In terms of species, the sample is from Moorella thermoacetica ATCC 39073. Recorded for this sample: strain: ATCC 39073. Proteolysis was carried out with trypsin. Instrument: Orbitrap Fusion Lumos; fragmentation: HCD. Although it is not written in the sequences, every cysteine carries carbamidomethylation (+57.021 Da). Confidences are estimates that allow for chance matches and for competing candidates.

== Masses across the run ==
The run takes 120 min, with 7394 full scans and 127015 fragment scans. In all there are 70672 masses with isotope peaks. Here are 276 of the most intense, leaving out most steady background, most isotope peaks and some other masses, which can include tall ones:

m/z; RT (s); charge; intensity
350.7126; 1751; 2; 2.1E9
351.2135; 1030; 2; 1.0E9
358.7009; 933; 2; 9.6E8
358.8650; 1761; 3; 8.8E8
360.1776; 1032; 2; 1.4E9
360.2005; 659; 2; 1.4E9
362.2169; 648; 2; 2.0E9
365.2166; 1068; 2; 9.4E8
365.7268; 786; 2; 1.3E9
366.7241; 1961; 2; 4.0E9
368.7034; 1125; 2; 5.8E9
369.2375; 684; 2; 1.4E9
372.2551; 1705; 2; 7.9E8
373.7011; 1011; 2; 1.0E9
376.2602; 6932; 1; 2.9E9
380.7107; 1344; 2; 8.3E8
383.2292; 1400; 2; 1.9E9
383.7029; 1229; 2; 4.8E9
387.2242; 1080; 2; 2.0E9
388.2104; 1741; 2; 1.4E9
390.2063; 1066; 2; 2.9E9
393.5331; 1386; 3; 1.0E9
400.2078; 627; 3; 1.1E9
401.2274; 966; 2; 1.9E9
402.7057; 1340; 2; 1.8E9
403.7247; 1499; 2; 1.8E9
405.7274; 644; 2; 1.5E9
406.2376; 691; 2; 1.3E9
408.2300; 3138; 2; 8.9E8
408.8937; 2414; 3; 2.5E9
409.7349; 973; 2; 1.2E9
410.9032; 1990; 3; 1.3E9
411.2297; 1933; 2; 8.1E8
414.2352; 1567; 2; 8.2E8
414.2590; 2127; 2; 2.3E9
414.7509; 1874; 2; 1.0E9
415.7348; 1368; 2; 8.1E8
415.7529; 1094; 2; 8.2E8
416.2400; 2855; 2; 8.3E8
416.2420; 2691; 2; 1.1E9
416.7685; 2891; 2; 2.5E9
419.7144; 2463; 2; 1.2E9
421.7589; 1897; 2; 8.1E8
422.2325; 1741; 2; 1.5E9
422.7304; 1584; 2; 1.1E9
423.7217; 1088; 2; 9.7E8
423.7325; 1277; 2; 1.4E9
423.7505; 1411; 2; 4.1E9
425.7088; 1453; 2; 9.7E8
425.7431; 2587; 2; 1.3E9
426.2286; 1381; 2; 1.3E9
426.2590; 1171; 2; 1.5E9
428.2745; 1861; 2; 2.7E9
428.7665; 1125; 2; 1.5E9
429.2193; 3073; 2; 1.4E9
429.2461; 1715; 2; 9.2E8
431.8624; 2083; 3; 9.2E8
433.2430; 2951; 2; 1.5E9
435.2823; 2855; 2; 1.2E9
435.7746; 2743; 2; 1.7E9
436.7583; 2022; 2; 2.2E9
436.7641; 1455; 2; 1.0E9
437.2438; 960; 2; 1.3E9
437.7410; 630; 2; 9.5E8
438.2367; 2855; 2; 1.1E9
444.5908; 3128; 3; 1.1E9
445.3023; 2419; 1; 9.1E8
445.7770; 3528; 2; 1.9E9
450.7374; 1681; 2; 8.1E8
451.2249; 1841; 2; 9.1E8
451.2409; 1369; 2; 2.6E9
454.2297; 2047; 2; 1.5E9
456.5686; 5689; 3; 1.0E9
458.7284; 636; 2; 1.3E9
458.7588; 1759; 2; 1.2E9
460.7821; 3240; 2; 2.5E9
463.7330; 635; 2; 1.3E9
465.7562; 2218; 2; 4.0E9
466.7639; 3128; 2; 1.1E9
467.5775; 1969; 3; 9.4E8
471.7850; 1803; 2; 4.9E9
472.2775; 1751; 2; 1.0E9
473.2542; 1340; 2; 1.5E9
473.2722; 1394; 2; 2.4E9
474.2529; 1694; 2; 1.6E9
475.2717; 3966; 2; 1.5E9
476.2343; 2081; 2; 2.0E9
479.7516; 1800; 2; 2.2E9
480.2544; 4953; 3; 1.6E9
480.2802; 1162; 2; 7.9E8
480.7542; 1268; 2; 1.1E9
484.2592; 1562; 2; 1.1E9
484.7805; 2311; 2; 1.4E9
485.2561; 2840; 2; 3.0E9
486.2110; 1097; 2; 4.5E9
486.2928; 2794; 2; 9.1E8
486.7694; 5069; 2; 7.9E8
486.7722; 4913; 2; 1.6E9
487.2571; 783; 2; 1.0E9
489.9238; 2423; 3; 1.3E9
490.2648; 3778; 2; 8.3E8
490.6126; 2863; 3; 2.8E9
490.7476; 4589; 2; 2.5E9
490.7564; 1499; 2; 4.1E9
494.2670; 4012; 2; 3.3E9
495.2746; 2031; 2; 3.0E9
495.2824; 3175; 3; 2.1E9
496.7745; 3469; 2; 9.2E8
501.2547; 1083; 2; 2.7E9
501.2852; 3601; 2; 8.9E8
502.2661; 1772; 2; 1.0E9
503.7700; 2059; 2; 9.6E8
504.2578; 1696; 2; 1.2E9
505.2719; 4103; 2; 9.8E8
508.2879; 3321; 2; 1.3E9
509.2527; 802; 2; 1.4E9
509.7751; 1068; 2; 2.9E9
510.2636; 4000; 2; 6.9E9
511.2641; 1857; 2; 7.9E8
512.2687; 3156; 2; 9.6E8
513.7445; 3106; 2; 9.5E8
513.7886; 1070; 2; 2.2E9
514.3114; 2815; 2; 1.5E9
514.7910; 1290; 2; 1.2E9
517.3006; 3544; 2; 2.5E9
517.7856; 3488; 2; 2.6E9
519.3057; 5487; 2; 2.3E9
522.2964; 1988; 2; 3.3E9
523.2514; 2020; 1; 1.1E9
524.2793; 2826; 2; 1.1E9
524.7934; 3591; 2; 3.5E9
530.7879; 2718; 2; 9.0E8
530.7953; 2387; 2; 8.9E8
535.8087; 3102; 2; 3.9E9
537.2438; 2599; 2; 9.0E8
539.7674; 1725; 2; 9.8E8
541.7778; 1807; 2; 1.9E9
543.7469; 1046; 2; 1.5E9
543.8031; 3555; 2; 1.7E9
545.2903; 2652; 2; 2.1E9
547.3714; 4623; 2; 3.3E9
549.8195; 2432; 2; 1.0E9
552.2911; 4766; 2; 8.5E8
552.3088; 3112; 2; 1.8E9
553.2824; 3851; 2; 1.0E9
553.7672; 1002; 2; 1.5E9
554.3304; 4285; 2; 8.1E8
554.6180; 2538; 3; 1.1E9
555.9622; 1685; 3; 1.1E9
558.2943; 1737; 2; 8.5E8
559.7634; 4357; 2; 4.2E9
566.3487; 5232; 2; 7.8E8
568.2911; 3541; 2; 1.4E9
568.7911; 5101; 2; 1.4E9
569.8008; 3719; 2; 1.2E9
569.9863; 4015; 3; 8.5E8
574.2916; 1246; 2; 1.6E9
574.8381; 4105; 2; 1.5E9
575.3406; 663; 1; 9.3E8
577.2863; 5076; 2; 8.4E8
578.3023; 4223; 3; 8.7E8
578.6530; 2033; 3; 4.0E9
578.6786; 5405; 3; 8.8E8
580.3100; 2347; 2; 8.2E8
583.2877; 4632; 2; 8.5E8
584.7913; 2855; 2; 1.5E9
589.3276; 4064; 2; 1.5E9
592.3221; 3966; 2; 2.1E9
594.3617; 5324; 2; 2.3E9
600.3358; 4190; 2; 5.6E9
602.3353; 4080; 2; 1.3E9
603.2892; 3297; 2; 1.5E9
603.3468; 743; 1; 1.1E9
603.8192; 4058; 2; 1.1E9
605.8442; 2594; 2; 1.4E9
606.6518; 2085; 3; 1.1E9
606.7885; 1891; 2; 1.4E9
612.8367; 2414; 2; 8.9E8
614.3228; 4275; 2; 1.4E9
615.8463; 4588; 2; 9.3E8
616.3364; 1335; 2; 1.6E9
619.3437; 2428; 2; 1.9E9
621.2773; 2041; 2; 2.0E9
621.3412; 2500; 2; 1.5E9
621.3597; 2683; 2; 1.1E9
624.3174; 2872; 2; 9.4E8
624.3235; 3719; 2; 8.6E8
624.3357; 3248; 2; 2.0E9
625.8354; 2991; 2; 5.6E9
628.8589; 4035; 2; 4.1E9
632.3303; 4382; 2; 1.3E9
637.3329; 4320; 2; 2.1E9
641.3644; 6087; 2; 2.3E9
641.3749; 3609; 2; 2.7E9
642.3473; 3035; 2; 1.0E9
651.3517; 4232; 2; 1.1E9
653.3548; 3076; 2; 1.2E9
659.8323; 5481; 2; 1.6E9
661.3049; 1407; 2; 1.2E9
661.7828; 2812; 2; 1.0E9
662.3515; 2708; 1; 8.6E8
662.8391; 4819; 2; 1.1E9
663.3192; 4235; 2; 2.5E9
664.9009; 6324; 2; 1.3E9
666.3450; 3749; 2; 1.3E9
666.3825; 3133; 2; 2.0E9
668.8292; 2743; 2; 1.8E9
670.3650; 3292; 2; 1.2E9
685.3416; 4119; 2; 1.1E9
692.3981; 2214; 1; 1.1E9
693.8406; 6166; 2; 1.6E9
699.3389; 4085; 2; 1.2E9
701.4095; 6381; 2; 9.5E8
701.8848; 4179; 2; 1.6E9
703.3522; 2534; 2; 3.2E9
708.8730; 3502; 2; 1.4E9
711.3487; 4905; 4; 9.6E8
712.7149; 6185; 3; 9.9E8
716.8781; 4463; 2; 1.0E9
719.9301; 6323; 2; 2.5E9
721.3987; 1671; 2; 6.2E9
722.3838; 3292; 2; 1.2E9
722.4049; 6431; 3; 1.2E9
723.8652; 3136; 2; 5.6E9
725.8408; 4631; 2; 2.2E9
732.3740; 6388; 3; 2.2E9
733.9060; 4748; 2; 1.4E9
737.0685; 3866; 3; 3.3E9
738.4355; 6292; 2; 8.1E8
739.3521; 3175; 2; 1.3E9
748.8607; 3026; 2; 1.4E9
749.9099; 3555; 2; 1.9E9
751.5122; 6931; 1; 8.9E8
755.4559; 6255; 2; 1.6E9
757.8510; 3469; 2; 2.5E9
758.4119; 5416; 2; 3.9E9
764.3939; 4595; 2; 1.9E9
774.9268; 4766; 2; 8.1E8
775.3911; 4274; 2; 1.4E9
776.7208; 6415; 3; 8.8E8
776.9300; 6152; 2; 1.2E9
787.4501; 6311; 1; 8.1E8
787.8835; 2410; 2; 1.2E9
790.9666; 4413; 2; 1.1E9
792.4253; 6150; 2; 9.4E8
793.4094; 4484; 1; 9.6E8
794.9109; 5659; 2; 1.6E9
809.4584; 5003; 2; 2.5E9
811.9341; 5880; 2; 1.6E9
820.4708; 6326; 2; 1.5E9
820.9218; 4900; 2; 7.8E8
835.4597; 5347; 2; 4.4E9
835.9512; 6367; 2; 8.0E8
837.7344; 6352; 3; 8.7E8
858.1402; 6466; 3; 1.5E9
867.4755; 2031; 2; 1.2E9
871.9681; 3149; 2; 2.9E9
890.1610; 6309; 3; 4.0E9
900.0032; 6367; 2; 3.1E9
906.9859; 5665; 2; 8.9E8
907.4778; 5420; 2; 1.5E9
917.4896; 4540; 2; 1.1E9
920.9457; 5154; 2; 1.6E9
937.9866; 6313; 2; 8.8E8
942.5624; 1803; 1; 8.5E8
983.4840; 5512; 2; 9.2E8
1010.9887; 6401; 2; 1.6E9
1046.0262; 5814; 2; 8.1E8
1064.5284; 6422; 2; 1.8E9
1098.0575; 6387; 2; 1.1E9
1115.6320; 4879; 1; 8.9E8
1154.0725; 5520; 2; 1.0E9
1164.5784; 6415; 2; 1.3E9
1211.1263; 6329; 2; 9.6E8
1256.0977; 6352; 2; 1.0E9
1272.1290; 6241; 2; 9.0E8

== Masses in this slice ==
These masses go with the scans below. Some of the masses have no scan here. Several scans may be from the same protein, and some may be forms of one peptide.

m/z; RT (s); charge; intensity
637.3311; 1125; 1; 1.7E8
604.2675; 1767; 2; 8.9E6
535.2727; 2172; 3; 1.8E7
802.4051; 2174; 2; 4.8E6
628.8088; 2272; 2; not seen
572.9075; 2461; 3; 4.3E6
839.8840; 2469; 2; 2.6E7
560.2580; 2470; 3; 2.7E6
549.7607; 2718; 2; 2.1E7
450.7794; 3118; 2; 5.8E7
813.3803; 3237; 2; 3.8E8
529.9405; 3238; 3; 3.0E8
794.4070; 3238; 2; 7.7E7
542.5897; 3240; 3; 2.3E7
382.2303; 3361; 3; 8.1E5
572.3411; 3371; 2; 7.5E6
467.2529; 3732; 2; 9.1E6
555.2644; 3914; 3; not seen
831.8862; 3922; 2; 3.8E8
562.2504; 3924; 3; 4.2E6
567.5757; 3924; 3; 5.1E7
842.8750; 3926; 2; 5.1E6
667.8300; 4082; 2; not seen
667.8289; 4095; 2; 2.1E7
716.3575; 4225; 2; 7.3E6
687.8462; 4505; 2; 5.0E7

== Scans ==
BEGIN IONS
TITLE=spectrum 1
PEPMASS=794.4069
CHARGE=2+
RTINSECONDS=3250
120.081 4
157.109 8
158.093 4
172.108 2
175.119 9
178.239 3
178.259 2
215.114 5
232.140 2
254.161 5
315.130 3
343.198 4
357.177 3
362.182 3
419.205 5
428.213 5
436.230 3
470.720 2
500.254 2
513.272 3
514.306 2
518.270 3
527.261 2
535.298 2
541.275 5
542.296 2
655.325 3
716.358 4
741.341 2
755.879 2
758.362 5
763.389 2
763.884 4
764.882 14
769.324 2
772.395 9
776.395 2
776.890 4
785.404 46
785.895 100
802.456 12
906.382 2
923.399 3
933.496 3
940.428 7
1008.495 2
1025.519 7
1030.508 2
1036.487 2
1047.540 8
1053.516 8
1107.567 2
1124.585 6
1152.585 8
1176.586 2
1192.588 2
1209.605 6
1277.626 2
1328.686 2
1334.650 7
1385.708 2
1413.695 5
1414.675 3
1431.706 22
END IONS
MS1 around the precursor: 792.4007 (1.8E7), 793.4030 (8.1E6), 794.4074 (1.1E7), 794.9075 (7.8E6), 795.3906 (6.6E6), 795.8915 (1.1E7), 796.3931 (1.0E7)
Ranking:
#1 RPGTENMPGIVGFGR (0.99)
Source protein: Cysteine desulfurase IscS (iscS, Q2RHY5)
Peak annotations: 785.895 precursor-NH3++; 785.404 precursor-H2O++; 1431.706 y14; 802.456 y8; 175.119 y1; 1053.516 b10; 157.109 y1-H2O; 1047.540 y10; 1152.585 b11; 1334.650 y13; 940.428 b9; 1025.519 a10; 1209.605 b12; 1124.585 a11; 1413.695 b14; 541.275 b5; 215.114 y2-NH3; 254.161 b2; 419.205 y4-NH3; 716.358 y14++; 120.081 imm. F; 158.093 y1-NH3; 933.496 y9; 362.182 y3-NH3; 518.270 y5-NH3; 436.230 y4; 1414.675 y14-NH3; 923.399 b9-NH3; 769.324 b7-NH3; 1036.487 b10-NH3; 1385.708 a14; 535.298 y5; 1030.508 y10-NH3; 527.261 b10++; 1176.586 y11; 232.140 y2; 1192.588 b12-NH3; 1277.626 y12; 470.720 b9++

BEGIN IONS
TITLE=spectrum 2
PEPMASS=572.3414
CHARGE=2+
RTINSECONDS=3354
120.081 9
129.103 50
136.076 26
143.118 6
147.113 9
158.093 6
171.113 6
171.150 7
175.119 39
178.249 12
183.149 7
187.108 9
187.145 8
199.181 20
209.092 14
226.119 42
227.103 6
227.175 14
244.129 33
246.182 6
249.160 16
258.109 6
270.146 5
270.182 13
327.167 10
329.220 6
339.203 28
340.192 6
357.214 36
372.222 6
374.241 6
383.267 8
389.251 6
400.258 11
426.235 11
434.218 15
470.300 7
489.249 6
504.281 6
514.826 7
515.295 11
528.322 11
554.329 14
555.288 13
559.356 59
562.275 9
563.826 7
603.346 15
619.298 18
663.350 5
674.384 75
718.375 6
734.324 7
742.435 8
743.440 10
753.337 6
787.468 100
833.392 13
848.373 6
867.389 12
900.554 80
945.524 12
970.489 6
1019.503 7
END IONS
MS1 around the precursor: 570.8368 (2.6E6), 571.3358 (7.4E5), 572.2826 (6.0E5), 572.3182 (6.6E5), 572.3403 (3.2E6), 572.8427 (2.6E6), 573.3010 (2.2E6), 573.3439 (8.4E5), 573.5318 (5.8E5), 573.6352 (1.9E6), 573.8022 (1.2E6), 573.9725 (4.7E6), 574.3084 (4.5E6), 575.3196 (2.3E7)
Ranking:
#1 DKLIDGILTR (0.99)
Source protein: Cysteine desulfurase IscS (iscS, Q2RHY5)
Peak annotations: 787.468 y7; 900.554 y8; 674.384 y6; 559.356 y5; 226.119 b2-H2O; 175.119 y1; 357.214 b3; 244.129 b2; 339.203 b3-H2O; 199.181 internal LI-CO; 227.175 internal LI; 470.300 b4; 563.826 precursor-NH3++; 514.826 y9++; 227.103 b2-NH3; 171.113 internal GI; 143.118 internal GI-CO; 389.251 y3; 372.222 y3-NH3; 329.220 a3; 158.093 y1-NH3
Probably co-isolated: HLHTPLSVDDVESLR, 3+, precursor 573.30. Ions: 504.281 y4; 603.346 y5; 718.375 y6; 1019.503 y9

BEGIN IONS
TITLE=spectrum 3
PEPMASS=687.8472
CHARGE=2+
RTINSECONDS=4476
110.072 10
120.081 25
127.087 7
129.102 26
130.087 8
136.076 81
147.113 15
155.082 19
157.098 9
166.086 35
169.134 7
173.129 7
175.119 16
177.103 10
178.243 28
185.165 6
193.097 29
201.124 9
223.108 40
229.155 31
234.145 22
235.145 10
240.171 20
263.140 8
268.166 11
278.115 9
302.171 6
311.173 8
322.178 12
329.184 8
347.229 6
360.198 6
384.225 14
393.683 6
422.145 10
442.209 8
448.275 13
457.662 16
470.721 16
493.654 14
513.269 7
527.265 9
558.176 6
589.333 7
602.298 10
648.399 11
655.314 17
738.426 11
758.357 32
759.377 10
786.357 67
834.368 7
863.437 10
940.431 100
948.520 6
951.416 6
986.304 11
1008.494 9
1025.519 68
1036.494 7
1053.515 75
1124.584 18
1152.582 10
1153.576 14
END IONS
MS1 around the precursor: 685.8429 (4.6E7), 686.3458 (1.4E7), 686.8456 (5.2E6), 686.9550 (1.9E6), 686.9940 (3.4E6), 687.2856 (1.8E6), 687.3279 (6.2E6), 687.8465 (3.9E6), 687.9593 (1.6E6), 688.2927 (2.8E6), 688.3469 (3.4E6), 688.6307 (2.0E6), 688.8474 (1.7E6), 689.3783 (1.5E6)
Compared with scan 1, the neutral mass is about 213.12 Da lighter. Shared peaks include that scan's b9, b9++, b10, b10++ and b11. Shifted by that mass: scan 1's y4 to 223.108 (y2 here), y5 to 322.178 (y3 here), y8 to 589.333 (y6 here).
Ranking:
#1 RPGTENMPGIVGF (0.99)
Source protein: Cysteine desulfurase IscS (iscS, Q2RHY5)
Peak annotations: 940.431 b9; 1053.515 b10; 1025.519 a10; 786.357 b7; 223.108 y2; 166.086 y1; 758.357 a7; 120.081 imm. F; 1124.584 a11; 655.314 b6; 470.721 b9++; 1153.576 b11 iso1; 322.178 y3; 268.166 internal PGI; 1152.582 b11; 527.265 b10++; 442.209 b8++; 1036.494 b10-NH3; 589.333 y6; 393.683 b7++

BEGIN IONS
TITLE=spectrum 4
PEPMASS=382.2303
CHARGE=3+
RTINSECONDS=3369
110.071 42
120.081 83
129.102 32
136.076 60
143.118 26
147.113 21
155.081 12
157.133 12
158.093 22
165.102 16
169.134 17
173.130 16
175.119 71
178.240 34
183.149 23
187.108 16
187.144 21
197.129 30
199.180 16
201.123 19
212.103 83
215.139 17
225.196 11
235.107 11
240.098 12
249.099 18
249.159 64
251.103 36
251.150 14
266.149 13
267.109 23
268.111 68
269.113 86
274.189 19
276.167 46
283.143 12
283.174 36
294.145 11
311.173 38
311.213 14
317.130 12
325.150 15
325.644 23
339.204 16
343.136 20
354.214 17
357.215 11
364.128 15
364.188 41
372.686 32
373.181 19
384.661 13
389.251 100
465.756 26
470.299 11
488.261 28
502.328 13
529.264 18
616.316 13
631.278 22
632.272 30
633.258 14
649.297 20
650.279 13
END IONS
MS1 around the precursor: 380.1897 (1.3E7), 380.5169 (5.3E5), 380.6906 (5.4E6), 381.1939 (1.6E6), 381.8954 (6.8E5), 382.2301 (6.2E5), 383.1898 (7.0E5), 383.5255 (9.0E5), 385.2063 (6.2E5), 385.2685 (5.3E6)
Ranking:
#1 DKLIDGILTR picked at isotope +1 (0.99)
Source protein: Cysteine desulfurase IscS (iscS, Q2RHY5)
Peak annotations: 389.251 y3; 175.119 y1; 276.167 y2; 158.093 y1-NH3; 339.204 b3-H2O; 502.328 y4; 470.299 b4; 357.215 b3

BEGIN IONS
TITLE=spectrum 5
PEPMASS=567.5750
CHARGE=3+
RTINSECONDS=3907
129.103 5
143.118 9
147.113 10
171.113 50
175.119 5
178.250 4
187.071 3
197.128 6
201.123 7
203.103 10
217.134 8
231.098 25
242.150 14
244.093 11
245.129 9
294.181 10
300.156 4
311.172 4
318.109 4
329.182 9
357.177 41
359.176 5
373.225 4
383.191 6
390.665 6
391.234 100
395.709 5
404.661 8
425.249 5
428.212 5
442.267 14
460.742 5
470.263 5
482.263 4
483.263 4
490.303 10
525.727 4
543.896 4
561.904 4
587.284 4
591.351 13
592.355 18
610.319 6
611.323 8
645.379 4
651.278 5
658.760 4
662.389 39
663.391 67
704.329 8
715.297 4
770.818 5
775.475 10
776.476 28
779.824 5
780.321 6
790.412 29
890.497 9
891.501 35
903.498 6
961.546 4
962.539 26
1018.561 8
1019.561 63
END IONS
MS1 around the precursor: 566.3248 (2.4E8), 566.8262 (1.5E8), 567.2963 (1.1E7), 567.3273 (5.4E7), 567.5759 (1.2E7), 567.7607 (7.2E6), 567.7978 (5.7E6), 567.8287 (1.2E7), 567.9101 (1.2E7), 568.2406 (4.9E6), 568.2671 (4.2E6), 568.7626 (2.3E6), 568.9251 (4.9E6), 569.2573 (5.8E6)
Ranking:
#1 AAELAGQELESEMER with a calcium ion in place of two protons (+37.947 Da); the site is not settled (0.40)
Source protein: Cysteine desulfurase IscS (iscS, Q2RHY5), if the peptide is right
Peak annotations: 780.321 y6; 390.665 y6++; 651.278 y5; 779.824 y13++; 770.818 y13-H2O++; 175.119 y1; 561.904 precursor-NH3+++; 543.896 y14+++; 658.760 y11++; 715.297 y12++

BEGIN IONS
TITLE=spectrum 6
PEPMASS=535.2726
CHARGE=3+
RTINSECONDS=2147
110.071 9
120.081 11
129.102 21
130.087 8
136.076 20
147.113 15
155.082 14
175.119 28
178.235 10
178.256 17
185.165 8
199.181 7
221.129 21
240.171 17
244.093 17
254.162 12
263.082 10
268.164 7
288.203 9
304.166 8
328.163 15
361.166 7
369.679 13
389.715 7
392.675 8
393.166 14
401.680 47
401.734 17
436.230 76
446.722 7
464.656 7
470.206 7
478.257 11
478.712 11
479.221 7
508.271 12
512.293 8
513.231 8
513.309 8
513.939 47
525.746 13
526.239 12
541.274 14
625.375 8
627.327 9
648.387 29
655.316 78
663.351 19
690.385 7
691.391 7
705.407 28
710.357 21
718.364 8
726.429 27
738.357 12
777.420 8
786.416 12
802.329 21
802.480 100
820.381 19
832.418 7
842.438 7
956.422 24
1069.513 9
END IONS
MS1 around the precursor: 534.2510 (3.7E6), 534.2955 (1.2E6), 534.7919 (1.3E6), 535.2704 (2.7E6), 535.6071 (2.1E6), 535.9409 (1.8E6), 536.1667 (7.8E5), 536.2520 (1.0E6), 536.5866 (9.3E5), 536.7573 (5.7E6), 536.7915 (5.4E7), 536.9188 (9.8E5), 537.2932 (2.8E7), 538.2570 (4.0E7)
Against scan 1, this peptide measures about 16.00 Da heavier. Shared peaks include that scan's b2, b5, y1 and y4. Shifted by that mass, divided by the ion's charge: that scan's b9 to 956.422, b9++ to 478.712, b10 to 1069.513.
Ranking:
#1 RPGTENM[+15.9949]PGIVGFGR (0.99)
Source protein: Cysteine desulfurase IscS (iscS, Q2RHY5)
Peak annotations: 655.316 b6; 436.230 y4; 401.680 b7++; 513.939 precursor-CH4SO+++; 648.387 y6; 175.119 y1; 705.407 y7; 956.422 b9; 401.734 y8++; 328.163 b6++; 541.274 b5; 393.166 b7-NH3++; 738.357 b7-CH4SO; 254.162 b2; 120.081 imm. F; 478.712 b9++; 1069.513 b10; 627.327 a6; 392.675 b7-H2O++; 304.166 internal VGF; 268.164 internal PGI; 470.206 b9-NH3++

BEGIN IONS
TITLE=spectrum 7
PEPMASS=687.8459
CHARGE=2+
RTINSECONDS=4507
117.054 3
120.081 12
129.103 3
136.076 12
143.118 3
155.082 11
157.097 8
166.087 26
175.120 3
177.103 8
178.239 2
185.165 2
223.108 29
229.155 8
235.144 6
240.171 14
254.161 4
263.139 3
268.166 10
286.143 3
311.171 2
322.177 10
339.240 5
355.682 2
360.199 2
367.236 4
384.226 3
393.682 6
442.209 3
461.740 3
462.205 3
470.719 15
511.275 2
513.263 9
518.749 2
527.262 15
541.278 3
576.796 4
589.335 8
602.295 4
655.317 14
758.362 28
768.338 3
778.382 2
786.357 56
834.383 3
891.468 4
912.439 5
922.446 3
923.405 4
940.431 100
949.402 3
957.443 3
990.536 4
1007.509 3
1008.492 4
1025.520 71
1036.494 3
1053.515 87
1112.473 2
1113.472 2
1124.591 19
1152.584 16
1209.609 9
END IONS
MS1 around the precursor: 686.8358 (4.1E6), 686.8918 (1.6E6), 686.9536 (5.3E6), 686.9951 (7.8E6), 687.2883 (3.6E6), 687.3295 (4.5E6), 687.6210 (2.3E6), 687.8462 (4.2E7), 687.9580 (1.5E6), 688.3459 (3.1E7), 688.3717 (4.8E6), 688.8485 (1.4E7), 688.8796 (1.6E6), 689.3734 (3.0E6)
The same precursor as scan 3. Recurring here: scan 3's b9++, b10, b10++, b11, y1, y2, y3 and y6.
Ranking:
#1 RPGTENMPGIVGF (0.99)
Source protein: Cysteine desulfurase IscS (iscS, Q2RHY5)
Peak annotations: 940.431 b9; 1053.515 b10; 1025.520 a10; 786.357 b7; 223.108 y2; 758.362 a7; 166.087 y1; 1124.591 a11; 1152.584 b11; 470.719 b9++; 527.262 b10++; 655.317 b6; 120.081 imm. F; 155.082 internal PG; 268.166 internal PGI; 322.177 y3; 1209.609 b12; 589.335 y6; 157.097 internal VG; 393.682 b7++; 912.439 a9; 367.236 internal PGIV; 923.405 b9-NH3; 576.796 b11++; 254.161 b2; 442.209 b8++; 129.103 internal VG-CO; 541.278 b5; 462.205 b9-NH3++; 1036.494 b10-NH3; 518.749 b10-NH3++

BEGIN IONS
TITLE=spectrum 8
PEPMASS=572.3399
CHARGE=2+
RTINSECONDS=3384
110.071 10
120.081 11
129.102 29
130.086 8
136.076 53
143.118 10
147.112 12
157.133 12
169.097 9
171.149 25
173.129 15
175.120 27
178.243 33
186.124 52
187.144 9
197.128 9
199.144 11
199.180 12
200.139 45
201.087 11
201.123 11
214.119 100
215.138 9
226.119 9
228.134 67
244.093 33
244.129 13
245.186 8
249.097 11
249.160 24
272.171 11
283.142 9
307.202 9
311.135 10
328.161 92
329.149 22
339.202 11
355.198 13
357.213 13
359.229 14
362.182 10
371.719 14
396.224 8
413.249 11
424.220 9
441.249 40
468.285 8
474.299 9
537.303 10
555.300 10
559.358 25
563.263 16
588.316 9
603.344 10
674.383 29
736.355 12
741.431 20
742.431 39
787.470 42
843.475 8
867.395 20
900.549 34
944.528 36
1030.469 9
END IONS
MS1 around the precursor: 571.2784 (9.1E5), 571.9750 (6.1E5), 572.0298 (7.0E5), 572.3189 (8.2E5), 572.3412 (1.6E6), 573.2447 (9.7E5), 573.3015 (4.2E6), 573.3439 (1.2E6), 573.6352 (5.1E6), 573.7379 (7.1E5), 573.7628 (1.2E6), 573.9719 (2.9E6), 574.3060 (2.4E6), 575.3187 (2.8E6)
The same precursor as scan 2 and at about the same time. Recurring here: scan 2's b2, b3, y1, y5, y6, y7 and y8.
Ranking:
#1 DKLIDGILTR (0.99)
Source protein: Cysteine desulfurase IscS (iscS, Q2RHY5)
Peak annotations: 787.470 y7; 900.549 y8; 674.383 y6; 175.120 y1; 559.358 y5; 357.213 b3; 244.129 b2; 339.202 b3-H2O; 226.119 b2-H2O

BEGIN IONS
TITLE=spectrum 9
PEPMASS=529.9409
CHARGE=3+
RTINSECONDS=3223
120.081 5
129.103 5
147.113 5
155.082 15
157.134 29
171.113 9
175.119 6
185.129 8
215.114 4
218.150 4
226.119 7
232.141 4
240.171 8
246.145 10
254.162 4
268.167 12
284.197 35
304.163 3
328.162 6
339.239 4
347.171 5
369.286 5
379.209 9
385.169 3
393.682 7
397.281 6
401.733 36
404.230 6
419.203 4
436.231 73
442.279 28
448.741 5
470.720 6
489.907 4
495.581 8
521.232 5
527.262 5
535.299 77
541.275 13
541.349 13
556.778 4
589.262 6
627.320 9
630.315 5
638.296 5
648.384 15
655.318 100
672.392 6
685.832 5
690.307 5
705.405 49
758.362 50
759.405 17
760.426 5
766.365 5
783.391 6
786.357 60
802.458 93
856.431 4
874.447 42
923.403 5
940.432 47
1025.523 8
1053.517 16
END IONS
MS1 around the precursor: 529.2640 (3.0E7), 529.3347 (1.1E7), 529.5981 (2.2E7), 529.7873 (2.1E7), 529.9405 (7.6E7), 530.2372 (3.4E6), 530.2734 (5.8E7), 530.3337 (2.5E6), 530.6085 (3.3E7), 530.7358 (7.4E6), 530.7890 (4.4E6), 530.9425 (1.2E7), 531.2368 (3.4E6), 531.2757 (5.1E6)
Same neutral mass as scan 1, in a different charge state and at about the same time. Recurring here: that scan's b9++, b10, b10++, y1, y2, y4, y5 and y8.
Ranking:
#1 RPGTENMPGIVGFGR (0.99)
Source protein: Cysteine desulfurase IscS (iscS, Q2RHY5)
Peak annotations: 655.318 b6; 802.458 y8; 535.299 y5; 436.231 y4; 786.357 b7; 758.362 a7; 705.405 y7; 940.432 b9; 401.733 y8++; 1053.517 b10; 155.082 internal PG; 648.384 y6; 541.275 b5; 268.167 internal PGI; 627.320 a6; 171.113 internal GI; 379.209 y3; 1025.523 a10; 393.682 b7++; 175.119 y1; 328.162 b6++; 470.720 b9++; 630.315 y12-H2O++; 923.403 b9-NH3; 120.081 imm. F; 527.262 b10++; 638.296 b6-NH3; 232.141 y2; 419.203 y4-NH3; 215.114 y2-NH3; 254.162 b2; 385.169 b7-NH3++

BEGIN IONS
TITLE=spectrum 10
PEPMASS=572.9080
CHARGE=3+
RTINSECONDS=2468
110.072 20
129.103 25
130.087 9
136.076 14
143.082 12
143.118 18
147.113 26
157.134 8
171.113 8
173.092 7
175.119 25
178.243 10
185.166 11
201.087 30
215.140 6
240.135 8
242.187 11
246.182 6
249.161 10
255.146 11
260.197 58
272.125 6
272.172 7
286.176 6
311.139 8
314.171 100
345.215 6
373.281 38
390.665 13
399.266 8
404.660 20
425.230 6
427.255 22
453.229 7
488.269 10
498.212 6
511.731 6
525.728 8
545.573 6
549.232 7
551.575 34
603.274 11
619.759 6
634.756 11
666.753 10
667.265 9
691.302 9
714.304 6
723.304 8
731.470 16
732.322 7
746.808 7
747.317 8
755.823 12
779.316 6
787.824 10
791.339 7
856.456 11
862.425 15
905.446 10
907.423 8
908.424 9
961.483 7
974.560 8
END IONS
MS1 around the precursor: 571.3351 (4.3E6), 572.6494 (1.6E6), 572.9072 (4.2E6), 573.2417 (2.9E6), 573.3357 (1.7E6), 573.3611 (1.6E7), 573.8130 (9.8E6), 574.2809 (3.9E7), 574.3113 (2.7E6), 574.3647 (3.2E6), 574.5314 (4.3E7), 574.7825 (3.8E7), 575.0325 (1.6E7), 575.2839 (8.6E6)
Ranking:
#1 AAELAGQELESEM[+15.9949]ER + a calcium ion in place of two protons (+37.947 Da) (site open) (0.40)
Source protein: Cysteine desulfurase IscS (iscS, Q2RHY5), if the peptide is right
Peak annotations: 551.575 precursor-CH4SO+++; 175.119 y1; 143.082 b2; 755.823 y13-CH4SO++; 634.756 y11-CH4SO++; 603.274 y5-CH4SO; 666.753 y11++; 787.824 y13++; 691.302 y12-CH4SO++; 667.265 y5; 723.304 y12++; 549.232 y14+++; 732.322 y6-CH4SO; 272.125 b3; 714.304 y12-H2O++; 779.316 y13-NH3++

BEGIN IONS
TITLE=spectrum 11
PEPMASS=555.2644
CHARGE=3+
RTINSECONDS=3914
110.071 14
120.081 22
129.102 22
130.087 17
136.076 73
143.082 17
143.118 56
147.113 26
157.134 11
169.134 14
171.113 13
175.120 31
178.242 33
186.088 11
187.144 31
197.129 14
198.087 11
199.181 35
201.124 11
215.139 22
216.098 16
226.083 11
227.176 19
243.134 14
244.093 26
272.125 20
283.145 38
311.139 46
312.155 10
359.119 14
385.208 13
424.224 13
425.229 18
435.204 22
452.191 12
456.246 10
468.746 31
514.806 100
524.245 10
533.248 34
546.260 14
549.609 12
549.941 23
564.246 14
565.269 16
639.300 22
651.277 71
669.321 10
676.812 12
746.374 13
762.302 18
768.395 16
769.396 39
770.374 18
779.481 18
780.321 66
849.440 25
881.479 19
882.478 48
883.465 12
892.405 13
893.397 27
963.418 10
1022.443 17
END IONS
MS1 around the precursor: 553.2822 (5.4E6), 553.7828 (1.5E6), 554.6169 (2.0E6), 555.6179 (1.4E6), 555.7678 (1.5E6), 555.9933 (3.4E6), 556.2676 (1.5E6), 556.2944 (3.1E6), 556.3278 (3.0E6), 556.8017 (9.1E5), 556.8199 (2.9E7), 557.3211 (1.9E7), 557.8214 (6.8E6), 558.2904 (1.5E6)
Ranking:
#1 AAELAGQELESEMER picked at isotope +1 (0.99)
Source protein: Cysteine desulfurase IscS (iscS, Q2RHY5)
Peak annotations: 651.277 y5; 780.321 y6; 175.120 y1; 893.397 y7; 435.204 y3; 272.125 b3; 770.374 b8; 1022.443 y8; 143.082 b2; 564.246 y4; 385.208 b4; 456.246 b5

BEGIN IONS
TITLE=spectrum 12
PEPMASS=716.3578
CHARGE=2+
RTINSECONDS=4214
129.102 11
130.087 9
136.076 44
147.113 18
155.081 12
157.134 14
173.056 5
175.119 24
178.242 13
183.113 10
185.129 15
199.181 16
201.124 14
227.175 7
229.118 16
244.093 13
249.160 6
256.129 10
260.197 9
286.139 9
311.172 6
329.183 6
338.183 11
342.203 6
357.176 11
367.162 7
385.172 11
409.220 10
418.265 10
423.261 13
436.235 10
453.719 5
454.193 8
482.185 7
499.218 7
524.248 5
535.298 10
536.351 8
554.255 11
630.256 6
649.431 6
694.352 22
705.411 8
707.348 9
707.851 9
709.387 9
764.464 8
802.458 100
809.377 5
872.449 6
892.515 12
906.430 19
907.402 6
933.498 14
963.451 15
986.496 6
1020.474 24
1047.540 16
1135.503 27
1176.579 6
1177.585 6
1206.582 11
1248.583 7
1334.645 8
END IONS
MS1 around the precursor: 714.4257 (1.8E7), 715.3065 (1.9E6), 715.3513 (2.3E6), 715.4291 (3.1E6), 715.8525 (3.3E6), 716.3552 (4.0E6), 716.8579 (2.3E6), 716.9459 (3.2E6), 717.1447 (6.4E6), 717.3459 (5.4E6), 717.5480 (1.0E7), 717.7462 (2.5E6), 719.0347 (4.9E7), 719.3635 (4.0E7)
Against scan 1, the neutral mass is about 156.10 Da lighter. Shared peaks include scan 1's y1, y4, y5, y8, y9, y10, y11 and y13. Moved by the same mass: that scan's b5 to 385.172 (b4 here).
Ranking:
#1 PGTENMPGIVGFGR (0.99)
Source protein: Cysteine desulfurase IscS (iscS, Q2RHY5)
Peak annotations: 802.458 y8; 175.119 y1; 1047.540 y10; 933.498 y9; 155.081 b2; 357.176 a4; 385.172 b4; 436.235 y4; 535.298 y5; 256.129 b3; 707.851 precursor-H2O++ iso1; 707.348 precursor-H2O++; 1334.645 y13; 705.411 y7; 482.185 b5-NH3; 367.162 b4-H2O; 499.218 b5; 1177.585 y11 iso1; 630.256 b6; 1176.579 y11

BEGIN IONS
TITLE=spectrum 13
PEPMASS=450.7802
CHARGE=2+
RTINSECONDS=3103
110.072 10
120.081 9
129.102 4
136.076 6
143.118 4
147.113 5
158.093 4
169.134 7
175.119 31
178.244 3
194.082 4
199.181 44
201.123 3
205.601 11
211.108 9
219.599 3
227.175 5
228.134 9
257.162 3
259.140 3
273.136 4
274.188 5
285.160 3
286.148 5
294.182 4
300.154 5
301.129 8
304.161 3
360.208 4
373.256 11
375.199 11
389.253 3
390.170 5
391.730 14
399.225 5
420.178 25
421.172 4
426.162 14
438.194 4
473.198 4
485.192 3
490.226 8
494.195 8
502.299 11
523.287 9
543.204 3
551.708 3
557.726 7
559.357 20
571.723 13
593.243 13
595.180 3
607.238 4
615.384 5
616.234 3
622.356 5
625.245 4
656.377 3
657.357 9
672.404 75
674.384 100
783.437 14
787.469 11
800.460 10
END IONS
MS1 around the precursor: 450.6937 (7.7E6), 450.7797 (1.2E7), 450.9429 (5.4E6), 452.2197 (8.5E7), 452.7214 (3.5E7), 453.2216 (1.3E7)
Compared with scan 8, the neutral mass is about 243.12 Da lighter. The peaks in common include that scan's y1, y5, y6 and y7.
Ranking:
#1 LIDGILTR (0.99)
Source protein: Cysteine desulfurase IscS (iscS, Q2RHY5)
Peak annotations: 674.384 y6; 199.181 a2; 175.119 y1; 559.357 y5; 787.469 y7; 657.357 y6-NH3; 227.175 b2; 399.225 b4; 158.093 y1-NH3; 656.377 y6-H2O; 389.253 y3; 259.140 y2-NH3

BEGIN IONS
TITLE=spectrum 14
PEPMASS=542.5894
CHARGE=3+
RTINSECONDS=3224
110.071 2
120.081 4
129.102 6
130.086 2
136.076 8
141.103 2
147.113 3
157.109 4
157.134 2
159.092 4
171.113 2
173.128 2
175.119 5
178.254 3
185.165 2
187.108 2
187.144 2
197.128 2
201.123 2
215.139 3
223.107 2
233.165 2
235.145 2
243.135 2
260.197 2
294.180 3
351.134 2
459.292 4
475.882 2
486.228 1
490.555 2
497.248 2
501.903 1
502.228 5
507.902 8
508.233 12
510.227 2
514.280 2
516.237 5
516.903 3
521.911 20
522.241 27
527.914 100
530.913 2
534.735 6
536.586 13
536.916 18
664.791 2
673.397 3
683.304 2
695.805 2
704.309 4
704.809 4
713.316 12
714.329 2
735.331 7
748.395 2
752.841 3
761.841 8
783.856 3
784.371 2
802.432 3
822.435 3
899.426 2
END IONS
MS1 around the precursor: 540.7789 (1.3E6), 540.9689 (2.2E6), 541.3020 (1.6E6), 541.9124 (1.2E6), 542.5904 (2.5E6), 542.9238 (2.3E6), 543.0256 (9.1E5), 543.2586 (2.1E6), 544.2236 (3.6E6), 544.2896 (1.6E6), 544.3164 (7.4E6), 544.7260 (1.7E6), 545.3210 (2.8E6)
Ranking:
#1 LESDYSEEDVAQLK (0.85)
Source protein: 2-hydroxyglutaryl-CoA dehydratase, D-component (Moth_1418, Q2RIK8)
Peak annotations: 536.916 precursor-NH3+++; 536.586 precursor-H2O+++; 136.076 imm. Y; 129.102 y1-H2O; 459.292 y4; 215.139 a2; 147.113 y1; 802.432 y7; 130.086 y1-NH3; 260.197 y2; 243.135 b2

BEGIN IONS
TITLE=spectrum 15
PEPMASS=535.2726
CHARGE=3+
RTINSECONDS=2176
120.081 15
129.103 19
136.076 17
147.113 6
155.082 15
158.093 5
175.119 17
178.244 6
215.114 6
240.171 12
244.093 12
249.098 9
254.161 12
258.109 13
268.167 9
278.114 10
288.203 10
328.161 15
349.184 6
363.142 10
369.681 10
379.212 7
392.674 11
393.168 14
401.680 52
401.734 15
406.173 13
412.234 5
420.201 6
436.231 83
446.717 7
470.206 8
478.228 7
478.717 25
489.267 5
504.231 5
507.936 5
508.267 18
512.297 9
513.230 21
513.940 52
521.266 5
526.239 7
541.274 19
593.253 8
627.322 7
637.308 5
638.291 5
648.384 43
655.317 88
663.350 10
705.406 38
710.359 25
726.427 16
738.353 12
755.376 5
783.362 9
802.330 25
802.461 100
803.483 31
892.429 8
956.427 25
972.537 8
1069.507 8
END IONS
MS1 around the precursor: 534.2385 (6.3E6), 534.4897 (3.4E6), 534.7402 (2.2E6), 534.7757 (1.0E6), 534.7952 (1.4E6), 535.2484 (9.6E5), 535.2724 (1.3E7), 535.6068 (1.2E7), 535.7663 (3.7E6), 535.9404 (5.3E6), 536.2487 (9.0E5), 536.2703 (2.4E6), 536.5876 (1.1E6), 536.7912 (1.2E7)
The same precursor as scan 6 and at about the same time. Recurring here: that scan's b9, b9++, b10, y1, y4, y6, y7 and y8++.
Ranking:
#1 RPGTENM[+15.9949]PGIVGFGR (0.99)
Source protein: Cysteine desulfurase IscS (iscS, Q2RHY5)
Peak annotations: 802.461 y8; 655.317 b6; 436.231 y4; 401.680 b7++; 513.940 precursor-CH4SO+++; 648.384 y6; 705.406 y7; 478.717 b9++; 956.427 b9; 541.274 b5; 175.119 y1; 120.081 imm. F; 155.082 internal PG; 401.734 y8++; 328.161 b6++; 393.168 b7-NH3++; 738.353 b7-CH4SO; 254.161 b2; 244.093 internal EN; 392.674 b7-H2O++; 268.167 internal PGI; 1069.507 b10; 892.429 b9-CH4SO; 470.206 b9-NH3++; 379.212 y3; 627.322 a6; 215.114 y2-NH3; 637.308 b6-H2O; 412.234 b4; 158.093 y1-NH3; 638.291 b6-NH3

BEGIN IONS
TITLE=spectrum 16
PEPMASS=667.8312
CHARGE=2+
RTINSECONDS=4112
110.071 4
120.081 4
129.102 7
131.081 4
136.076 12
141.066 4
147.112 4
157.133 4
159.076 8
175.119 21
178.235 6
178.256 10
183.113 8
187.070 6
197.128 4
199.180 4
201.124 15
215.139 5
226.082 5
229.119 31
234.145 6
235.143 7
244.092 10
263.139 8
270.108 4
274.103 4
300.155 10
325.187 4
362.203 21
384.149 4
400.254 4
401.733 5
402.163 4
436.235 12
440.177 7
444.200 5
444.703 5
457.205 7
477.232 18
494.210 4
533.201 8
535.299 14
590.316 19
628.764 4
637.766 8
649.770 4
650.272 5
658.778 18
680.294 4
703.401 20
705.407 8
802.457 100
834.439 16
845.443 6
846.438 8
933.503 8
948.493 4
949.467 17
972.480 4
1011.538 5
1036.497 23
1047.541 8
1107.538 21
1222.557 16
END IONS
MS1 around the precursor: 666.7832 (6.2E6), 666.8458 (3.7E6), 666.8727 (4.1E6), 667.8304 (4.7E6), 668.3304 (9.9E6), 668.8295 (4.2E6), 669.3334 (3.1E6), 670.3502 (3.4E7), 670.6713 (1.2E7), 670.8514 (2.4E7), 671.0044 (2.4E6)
Against scan 12, this peptide measures about 97.05 Da lighter. Shared peaks include that scan's y1, y4, y5, y7, y8, y9 and y10. Shifted by that mass: that scan's b3 to 159.076 (b2 here), b5 to 402.163 (b4 here), b6 to 533.201 (b5 here).
Ranking:
#1 GTENMPGIVGFGR (0.99)
Source protein: Cysteine desulfurase IscS (iscS, Q2RHY5)
Peak annotations: 802.457 y8; 175.119 y1; 535.299 y5; 436.235 y4; 533.201 b5; 1047.541 y10; 933.503 y9; 159.076 b2; 705.407 y7; 401.733 y8++; 402.163 b4; 141.066 b2-H2O; 131.081 a2; 120.081 imm. F; 384.149 b4-H2O; 270.108 b3-H2O

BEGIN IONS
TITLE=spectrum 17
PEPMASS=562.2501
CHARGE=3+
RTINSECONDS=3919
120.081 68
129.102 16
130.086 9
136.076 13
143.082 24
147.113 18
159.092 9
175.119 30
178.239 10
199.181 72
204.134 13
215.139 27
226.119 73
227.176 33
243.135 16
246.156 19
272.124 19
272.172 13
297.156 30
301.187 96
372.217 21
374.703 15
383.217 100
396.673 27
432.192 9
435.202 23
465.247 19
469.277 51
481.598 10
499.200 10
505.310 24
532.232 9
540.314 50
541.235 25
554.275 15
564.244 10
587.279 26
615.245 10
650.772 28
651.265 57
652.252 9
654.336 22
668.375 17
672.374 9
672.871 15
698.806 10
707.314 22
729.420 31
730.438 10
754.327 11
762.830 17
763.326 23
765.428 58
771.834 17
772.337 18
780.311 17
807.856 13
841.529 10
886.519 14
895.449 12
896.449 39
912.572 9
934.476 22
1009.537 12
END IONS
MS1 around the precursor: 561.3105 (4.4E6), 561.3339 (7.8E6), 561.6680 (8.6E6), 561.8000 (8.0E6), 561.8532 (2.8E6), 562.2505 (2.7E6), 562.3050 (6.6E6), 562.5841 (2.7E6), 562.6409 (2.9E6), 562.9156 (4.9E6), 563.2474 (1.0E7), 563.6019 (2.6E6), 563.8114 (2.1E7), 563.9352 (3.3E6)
Ranking:
#1 AAELAGQELESEMER + a sodium ion in place of a proton (+21.982 Da) (site open) (0.90)
Source protein: Cysteine desulfurase IscS (iscS, Q2RHY5)
Peak annotations: 651.265 y5; 175.119 y1; 650.772 y11++; 143.082 b2; 763.326 y13-NH3++; 435.202 y3; 707.314 y12++; 272.124 b3; 772.337 y13++ iso1; 762.830 y13-H2O++; 771.834 y13++; 780.311 y6; 564.244 y4; 698.806 y12-NH3++

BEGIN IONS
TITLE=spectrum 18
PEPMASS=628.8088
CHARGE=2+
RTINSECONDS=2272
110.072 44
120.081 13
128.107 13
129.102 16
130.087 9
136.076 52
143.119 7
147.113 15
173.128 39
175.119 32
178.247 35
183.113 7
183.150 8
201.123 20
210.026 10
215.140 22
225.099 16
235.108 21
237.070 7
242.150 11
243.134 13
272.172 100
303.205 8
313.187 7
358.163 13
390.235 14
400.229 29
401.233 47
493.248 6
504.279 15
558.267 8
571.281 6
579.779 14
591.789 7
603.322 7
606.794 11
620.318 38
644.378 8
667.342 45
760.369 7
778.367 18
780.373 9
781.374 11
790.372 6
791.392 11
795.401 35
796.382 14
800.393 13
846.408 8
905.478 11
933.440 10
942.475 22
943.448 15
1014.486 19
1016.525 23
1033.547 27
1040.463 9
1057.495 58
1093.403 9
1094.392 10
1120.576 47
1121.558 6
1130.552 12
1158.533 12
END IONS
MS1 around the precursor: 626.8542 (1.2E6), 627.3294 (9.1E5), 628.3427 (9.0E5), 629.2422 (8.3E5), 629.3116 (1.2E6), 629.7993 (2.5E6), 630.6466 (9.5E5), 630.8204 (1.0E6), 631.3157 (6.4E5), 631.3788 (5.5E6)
Ranking:
#1 IEDVQ[+0.9840]LNGDPR (0.80)
#2 IEDVQLN[+0.9840]GDPR (0.15)
Same sequence; the site is what is uncertain.
Source protein: Cysteine desulfurase IscS (iscS, Q2RHY5)
Peak annotations under the best match: 272.172 y2; 795.401 b7-H2O; 175.119 y1; 215.140 a2; 1014.486 y9; 796.382 b7-NH3; 358.163 b3; 800.393 y7; 243.134 b2; 558.267 y5

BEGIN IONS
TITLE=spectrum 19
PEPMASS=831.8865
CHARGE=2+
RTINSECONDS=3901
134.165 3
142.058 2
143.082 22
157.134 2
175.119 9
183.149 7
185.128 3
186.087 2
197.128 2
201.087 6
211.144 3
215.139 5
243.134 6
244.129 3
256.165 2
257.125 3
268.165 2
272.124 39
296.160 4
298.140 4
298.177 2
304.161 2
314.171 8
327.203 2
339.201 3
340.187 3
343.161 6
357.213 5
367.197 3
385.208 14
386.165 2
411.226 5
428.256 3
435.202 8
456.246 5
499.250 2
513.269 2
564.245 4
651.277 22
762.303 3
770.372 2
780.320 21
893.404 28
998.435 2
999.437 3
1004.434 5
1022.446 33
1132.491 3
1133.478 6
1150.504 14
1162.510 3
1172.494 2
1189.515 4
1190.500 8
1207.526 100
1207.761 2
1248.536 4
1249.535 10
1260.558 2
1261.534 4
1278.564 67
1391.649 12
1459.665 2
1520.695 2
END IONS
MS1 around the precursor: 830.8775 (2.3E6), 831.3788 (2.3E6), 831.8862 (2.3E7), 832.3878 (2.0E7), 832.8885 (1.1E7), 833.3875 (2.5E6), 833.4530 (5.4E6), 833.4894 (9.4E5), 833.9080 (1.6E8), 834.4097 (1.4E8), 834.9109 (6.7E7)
Against scan 17, the neutral mass is about 21.97 Da lighter. Shared peaks include that scan's b2, b3, y1, y3, y4, y5 and y6.
Ranking:
#1 AAELAGQELESEMER (0.99)
Source protein: Cysteine desulfurase IscS (iscS, Q2RHY5)
Peak annotations: 1207.526 y10; 1278.564 y11; 272.124 b3; 1022.446 y8; 893.404 y7; 143.082 b2; 651.277 y5; 780.320 y6; 1150.504 y9; 385.208 b4; 1391.649 y12; 175.119 y1; 314.171 internal AEL; 435.202 y3; 1190.500 y10-NH3; 243.134 internal EL; 201.087 internal AE; 1133.478 y9-NH3; 456.246 b5; 357.213 a4; 1004.434 y8-H2O; 215.139 internal EL-CO; 1189.515 y10-H2O; 564.245 y4; 296.160 internal AEL-H2O; 1261.534 y11-NH3; 185.128 internal LA; 257.125 internal AGQ; 762.303 y6-H2O; 1132.491 y9-H2O; 367.197 b4-H2O; 244.129 a3; 304.161 y2; 186.087 internal GQ; 1260.558 y11-H2O; 1520.695 y13; 770.372 b8; 157.134 internal LA-CO; 386.165 internal AGQE; 513.269 b6

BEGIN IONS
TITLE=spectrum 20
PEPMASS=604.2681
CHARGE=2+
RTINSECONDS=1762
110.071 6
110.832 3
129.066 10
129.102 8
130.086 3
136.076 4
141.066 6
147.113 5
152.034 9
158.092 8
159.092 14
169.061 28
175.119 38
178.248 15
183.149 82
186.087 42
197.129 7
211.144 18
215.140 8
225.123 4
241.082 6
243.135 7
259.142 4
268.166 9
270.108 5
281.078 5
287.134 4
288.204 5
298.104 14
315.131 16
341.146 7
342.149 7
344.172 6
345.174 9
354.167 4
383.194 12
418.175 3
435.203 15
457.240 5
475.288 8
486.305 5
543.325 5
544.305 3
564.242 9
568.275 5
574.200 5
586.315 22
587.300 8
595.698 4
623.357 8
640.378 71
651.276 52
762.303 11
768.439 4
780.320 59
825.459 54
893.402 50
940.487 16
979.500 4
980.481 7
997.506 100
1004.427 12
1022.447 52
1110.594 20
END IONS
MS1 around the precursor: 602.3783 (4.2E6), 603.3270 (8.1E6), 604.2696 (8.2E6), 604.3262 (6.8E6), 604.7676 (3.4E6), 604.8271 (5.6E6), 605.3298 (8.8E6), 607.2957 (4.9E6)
Against scan 19, the neutral mass is about 455.24 Da lighter. Shared peaks include that scan's y1, y3, y4, y5, y6, y7 and y8. Shifted by that mass: that scan's b8 to 315.131 (b3 here).
Ranking:
#1 GQELESEMER (0.99)
Source protein: Cysteine desulfurase IscS (iscS, Q2RHY5)
Peak annotations: 780.320 y6; 651.276 y5; 1022.447 y8; 893.402 y7; 186.087 b2; 175.119 y1; 169.061 b2-NH3; 315.131 b3; 435.203 y3; 298.104 b3-NH3; 1004.427 y8-H2O; 762.303 y6-H2O; 564.242 y4; 158.092 a2; 287.134 a3; 418.175 y3-NH3

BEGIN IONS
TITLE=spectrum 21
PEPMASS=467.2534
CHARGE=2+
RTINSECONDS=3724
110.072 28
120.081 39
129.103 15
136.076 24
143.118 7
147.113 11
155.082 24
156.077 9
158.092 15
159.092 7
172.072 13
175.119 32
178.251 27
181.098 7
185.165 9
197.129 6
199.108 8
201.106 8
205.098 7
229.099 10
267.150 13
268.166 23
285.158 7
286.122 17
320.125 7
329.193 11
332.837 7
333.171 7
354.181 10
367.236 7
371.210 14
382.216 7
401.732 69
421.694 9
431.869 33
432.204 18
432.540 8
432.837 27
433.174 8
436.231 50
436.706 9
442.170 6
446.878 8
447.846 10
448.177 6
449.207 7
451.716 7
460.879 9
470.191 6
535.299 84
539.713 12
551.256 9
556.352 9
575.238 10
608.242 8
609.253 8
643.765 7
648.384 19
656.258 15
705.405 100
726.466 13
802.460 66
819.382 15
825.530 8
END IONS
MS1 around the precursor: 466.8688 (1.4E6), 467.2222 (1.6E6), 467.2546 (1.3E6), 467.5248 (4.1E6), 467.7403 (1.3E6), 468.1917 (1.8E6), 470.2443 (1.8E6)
Relative to scan 16, the neutral mass is about 401.16 Da lighter. The peaks in common include scan 16's y1, y4, y5, y7, y8 and y8++.
Ranking:
#1 MPGIVGFGR (0.99)
Source protein: Cysteine desulfurase IscS (iscS, Q2RHY5)
Peak annotations: 705.405 y7; 535.299 y5; 401.732 y8++; 802.460 y8; 436.231 y4; 120.081 imm. F; 175.119 y1; 155.082 internal PG; 268.166 internal PGI; 648.384 y6; 286.122 b3; 158.092 y1-NH3; 229.099 b2; 201.106 a2; 205.098 internal GF; 367.236 internal PGIV

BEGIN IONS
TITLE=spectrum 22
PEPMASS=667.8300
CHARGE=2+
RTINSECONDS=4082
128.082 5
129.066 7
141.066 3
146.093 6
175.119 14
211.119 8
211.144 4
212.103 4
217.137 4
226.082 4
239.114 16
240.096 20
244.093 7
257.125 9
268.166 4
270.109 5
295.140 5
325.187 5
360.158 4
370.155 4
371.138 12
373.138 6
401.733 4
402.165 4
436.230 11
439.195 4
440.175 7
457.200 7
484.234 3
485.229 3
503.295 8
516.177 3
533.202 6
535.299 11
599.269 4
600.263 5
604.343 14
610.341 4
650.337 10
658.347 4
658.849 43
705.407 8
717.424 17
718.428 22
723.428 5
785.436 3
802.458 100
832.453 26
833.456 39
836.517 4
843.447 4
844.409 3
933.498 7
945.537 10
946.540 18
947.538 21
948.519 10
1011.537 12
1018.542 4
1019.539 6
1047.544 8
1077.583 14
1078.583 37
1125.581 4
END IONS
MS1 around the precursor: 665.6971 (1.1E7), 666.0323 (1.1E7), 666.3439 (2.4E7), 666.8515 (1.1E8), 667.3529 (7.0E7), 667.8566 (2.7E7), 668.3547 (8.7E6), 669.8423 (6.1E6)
Same precursor as scan 16. Recurring here: that scan's y1, y4, y5, y7, y8, y8++, y9 and y10.
Ranking:
#1 GTENMPGIVGFGR (0.99)
Source protein: Cysteine desulfurase IscS (iscS, Q2RHY5)
Peak annotations: 802.458 y8; 175.119 y1; 535.299 y5; 436.230 y4; 705.407 y7; 1047.544 y10; 933.498 y9; 533.202 b5; 270.109 b3-H2O; 268.166 internal PGI; 401.733 y8++; 402.165 b4; 785.436 y8-NH3; 141.066 b2-H2O; 516.177 b5-NH3

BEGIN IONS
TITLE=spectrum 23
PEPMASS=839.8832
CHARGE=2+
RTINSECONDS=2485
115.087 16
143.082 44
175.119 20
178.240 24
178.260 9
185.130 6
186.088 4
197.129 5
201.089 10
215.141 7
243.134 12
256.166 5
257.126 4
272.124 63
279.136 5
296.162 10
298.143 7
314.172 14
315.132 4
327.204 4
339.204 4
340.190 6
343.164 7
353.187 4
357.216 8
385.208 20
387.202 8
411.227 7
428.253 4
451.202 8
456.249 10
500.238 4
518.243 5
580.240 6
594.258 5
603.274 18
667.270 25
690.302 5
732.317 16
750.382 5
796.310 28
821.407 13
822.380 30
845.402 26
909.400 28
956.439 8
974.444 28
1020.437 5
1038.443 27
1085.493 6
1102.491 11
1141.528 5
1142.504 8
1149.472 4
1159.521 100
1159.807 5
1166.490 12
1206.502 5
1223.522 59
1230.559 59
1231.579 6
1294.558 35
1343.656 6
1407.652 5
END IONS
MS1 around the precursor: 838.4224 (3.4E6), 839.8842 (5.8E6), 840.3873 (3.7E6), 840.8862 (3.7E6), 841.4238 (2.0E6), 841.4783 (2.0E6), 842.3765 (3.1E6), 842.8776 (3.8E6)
Relative to scan 19, this peptide measures about 15.99 Da heavier. Shared peaks include that scan's b2, b3, b4, b5 and y1. Moved by the same mass: scan 19's y3 to 451.202, y4 to 580.240, y5 to 667.270, y6 to 796.310, y7 to 909.400.
Ranking:
#1 AAELAGQELESEM[+15.9949]ER (0.99)
Source protein: Cysteine desulfurase IscS (iscS, Q2RHY5)
Peak annotations: 1159.521 y10-CH4SO; 272.124 b3; 1230.559 y11-CH4SO; 1223.522 y10; 143.082 b2; 1294.558 y11; 974.444 y8-CH4SO; 909.400 y7; 796.310 y6; 1038.443 y8; 845.402 y7-CH4SO; 667.270 y5; 175.119 y1; 385.208 b4; 603.274 y5-CH4SO; 732.317 y6-CH4SO; 115.087 a2; 314.172 internal AEL; 1166.490 y9; 243.134 internal EL; 296.162 internal AEL-H2O; 201.089 internal AE; 456.249 b5; 387.202 y3-CH4SO; 451.202 y3; 357.216 a4; 215.141 internal EL-CO; 580.240 y4; 185.130 internal LA; 1407.652 y12; 1206.502 y10-NH3; 1020.437 y8-H2O; 428.253 a5; 315.132 internal GQE; 257.126 internal AGQ; 500.238 internal QELE; 1149.472 y9-NH3; 186.088 internal GQ

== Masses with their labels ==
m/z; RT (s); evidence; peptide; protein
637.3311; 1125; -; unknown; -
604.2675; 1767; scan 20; GQELESEMER; iscS
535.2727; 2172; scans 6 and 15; RPGTENM[+15.9949]PGIVGFGR; iscS
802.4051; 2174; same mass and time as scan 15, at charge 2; RPGTENM[+15.9949]PGIVGFGR; iscS
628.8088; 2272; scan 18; IEDVQ[+0.9840]LNGDPR (site uncertain); iscS
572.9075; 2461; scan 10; AAELAGQELESEM[+15.9949]ER with a calcium ion in place of two protons (+37.947 Da); the site is not settled (only a guess); iscS, if the peptide is right
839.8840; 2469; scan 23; AAELAGQELESEM[+15.9949]ER; iscS
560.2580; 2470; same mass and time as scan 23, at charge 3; AAELAGQELESEM[+15.9949]ER; iscS
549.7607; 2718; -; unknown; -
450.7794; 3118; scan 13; LIDGILTR; iscS
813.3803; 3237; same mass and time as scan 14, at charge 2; LESDYSEEDVAQLK; 2-hydroxyglutaryl-CoA dehydratase, D-component (Q2RIK8)
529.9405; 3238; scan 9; RPGTENMPGIVGFGR; iscS
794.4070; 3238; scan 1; RPGTENMPGIVGFGR; iscS
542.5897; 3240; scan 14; LESDYSEEDVAQLK; 2-hydroxyglutaryl-CoA dehydratase, D-component (Q2RIK8)
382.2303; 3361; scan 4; DKLIDGILTR picked at isotope +1; iscS
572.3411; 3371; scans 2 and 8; DKLIDGILTR; iscS
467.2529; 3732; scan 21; MPGIVGFGR; iscS
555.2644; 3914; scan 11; AAELAGQELESEMER picked at isotope +1; iscS
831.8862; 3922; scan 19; AAELAGQELESEMER; iscS
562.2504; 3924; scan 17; AAELAGQELESEMER + a sodium ion in place of a proton (+21.982 Da) (site open); iscS
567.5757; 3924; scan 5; AAELAGQELESEMER plus a calcium ion in place of two protons (+37.947 Da), site not determined (only a guess); iscS, if the peptide is right
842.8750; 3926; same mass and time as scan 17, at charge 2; AAELAGQELESEMER plus a sodium ion in place of a proton (+21.982 Da), site not determined; iscS
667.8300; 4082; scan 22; GTENMPGIVGFGR; iscS
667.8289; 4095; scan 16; GTENMPGIVGFGR; iscS
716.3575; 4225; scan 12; PGTENMPGIVGFGR; iscS
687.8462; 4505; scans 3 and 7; RPGTENMPGIVGF; iscS

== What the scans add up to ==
- Scans 1, 2, 3, 4, 6, 7, 8, 9, 11, 12, 13, 15, 16, 17, 18, 19, 20, 21, 22 and 23: 10 peptides of Cysteine desulfurase IscS (iscS, Q2RHY5). These scans cover residues 235-264 and 270-290 of its 392 residues. Scans 5 and 10 may belong here too.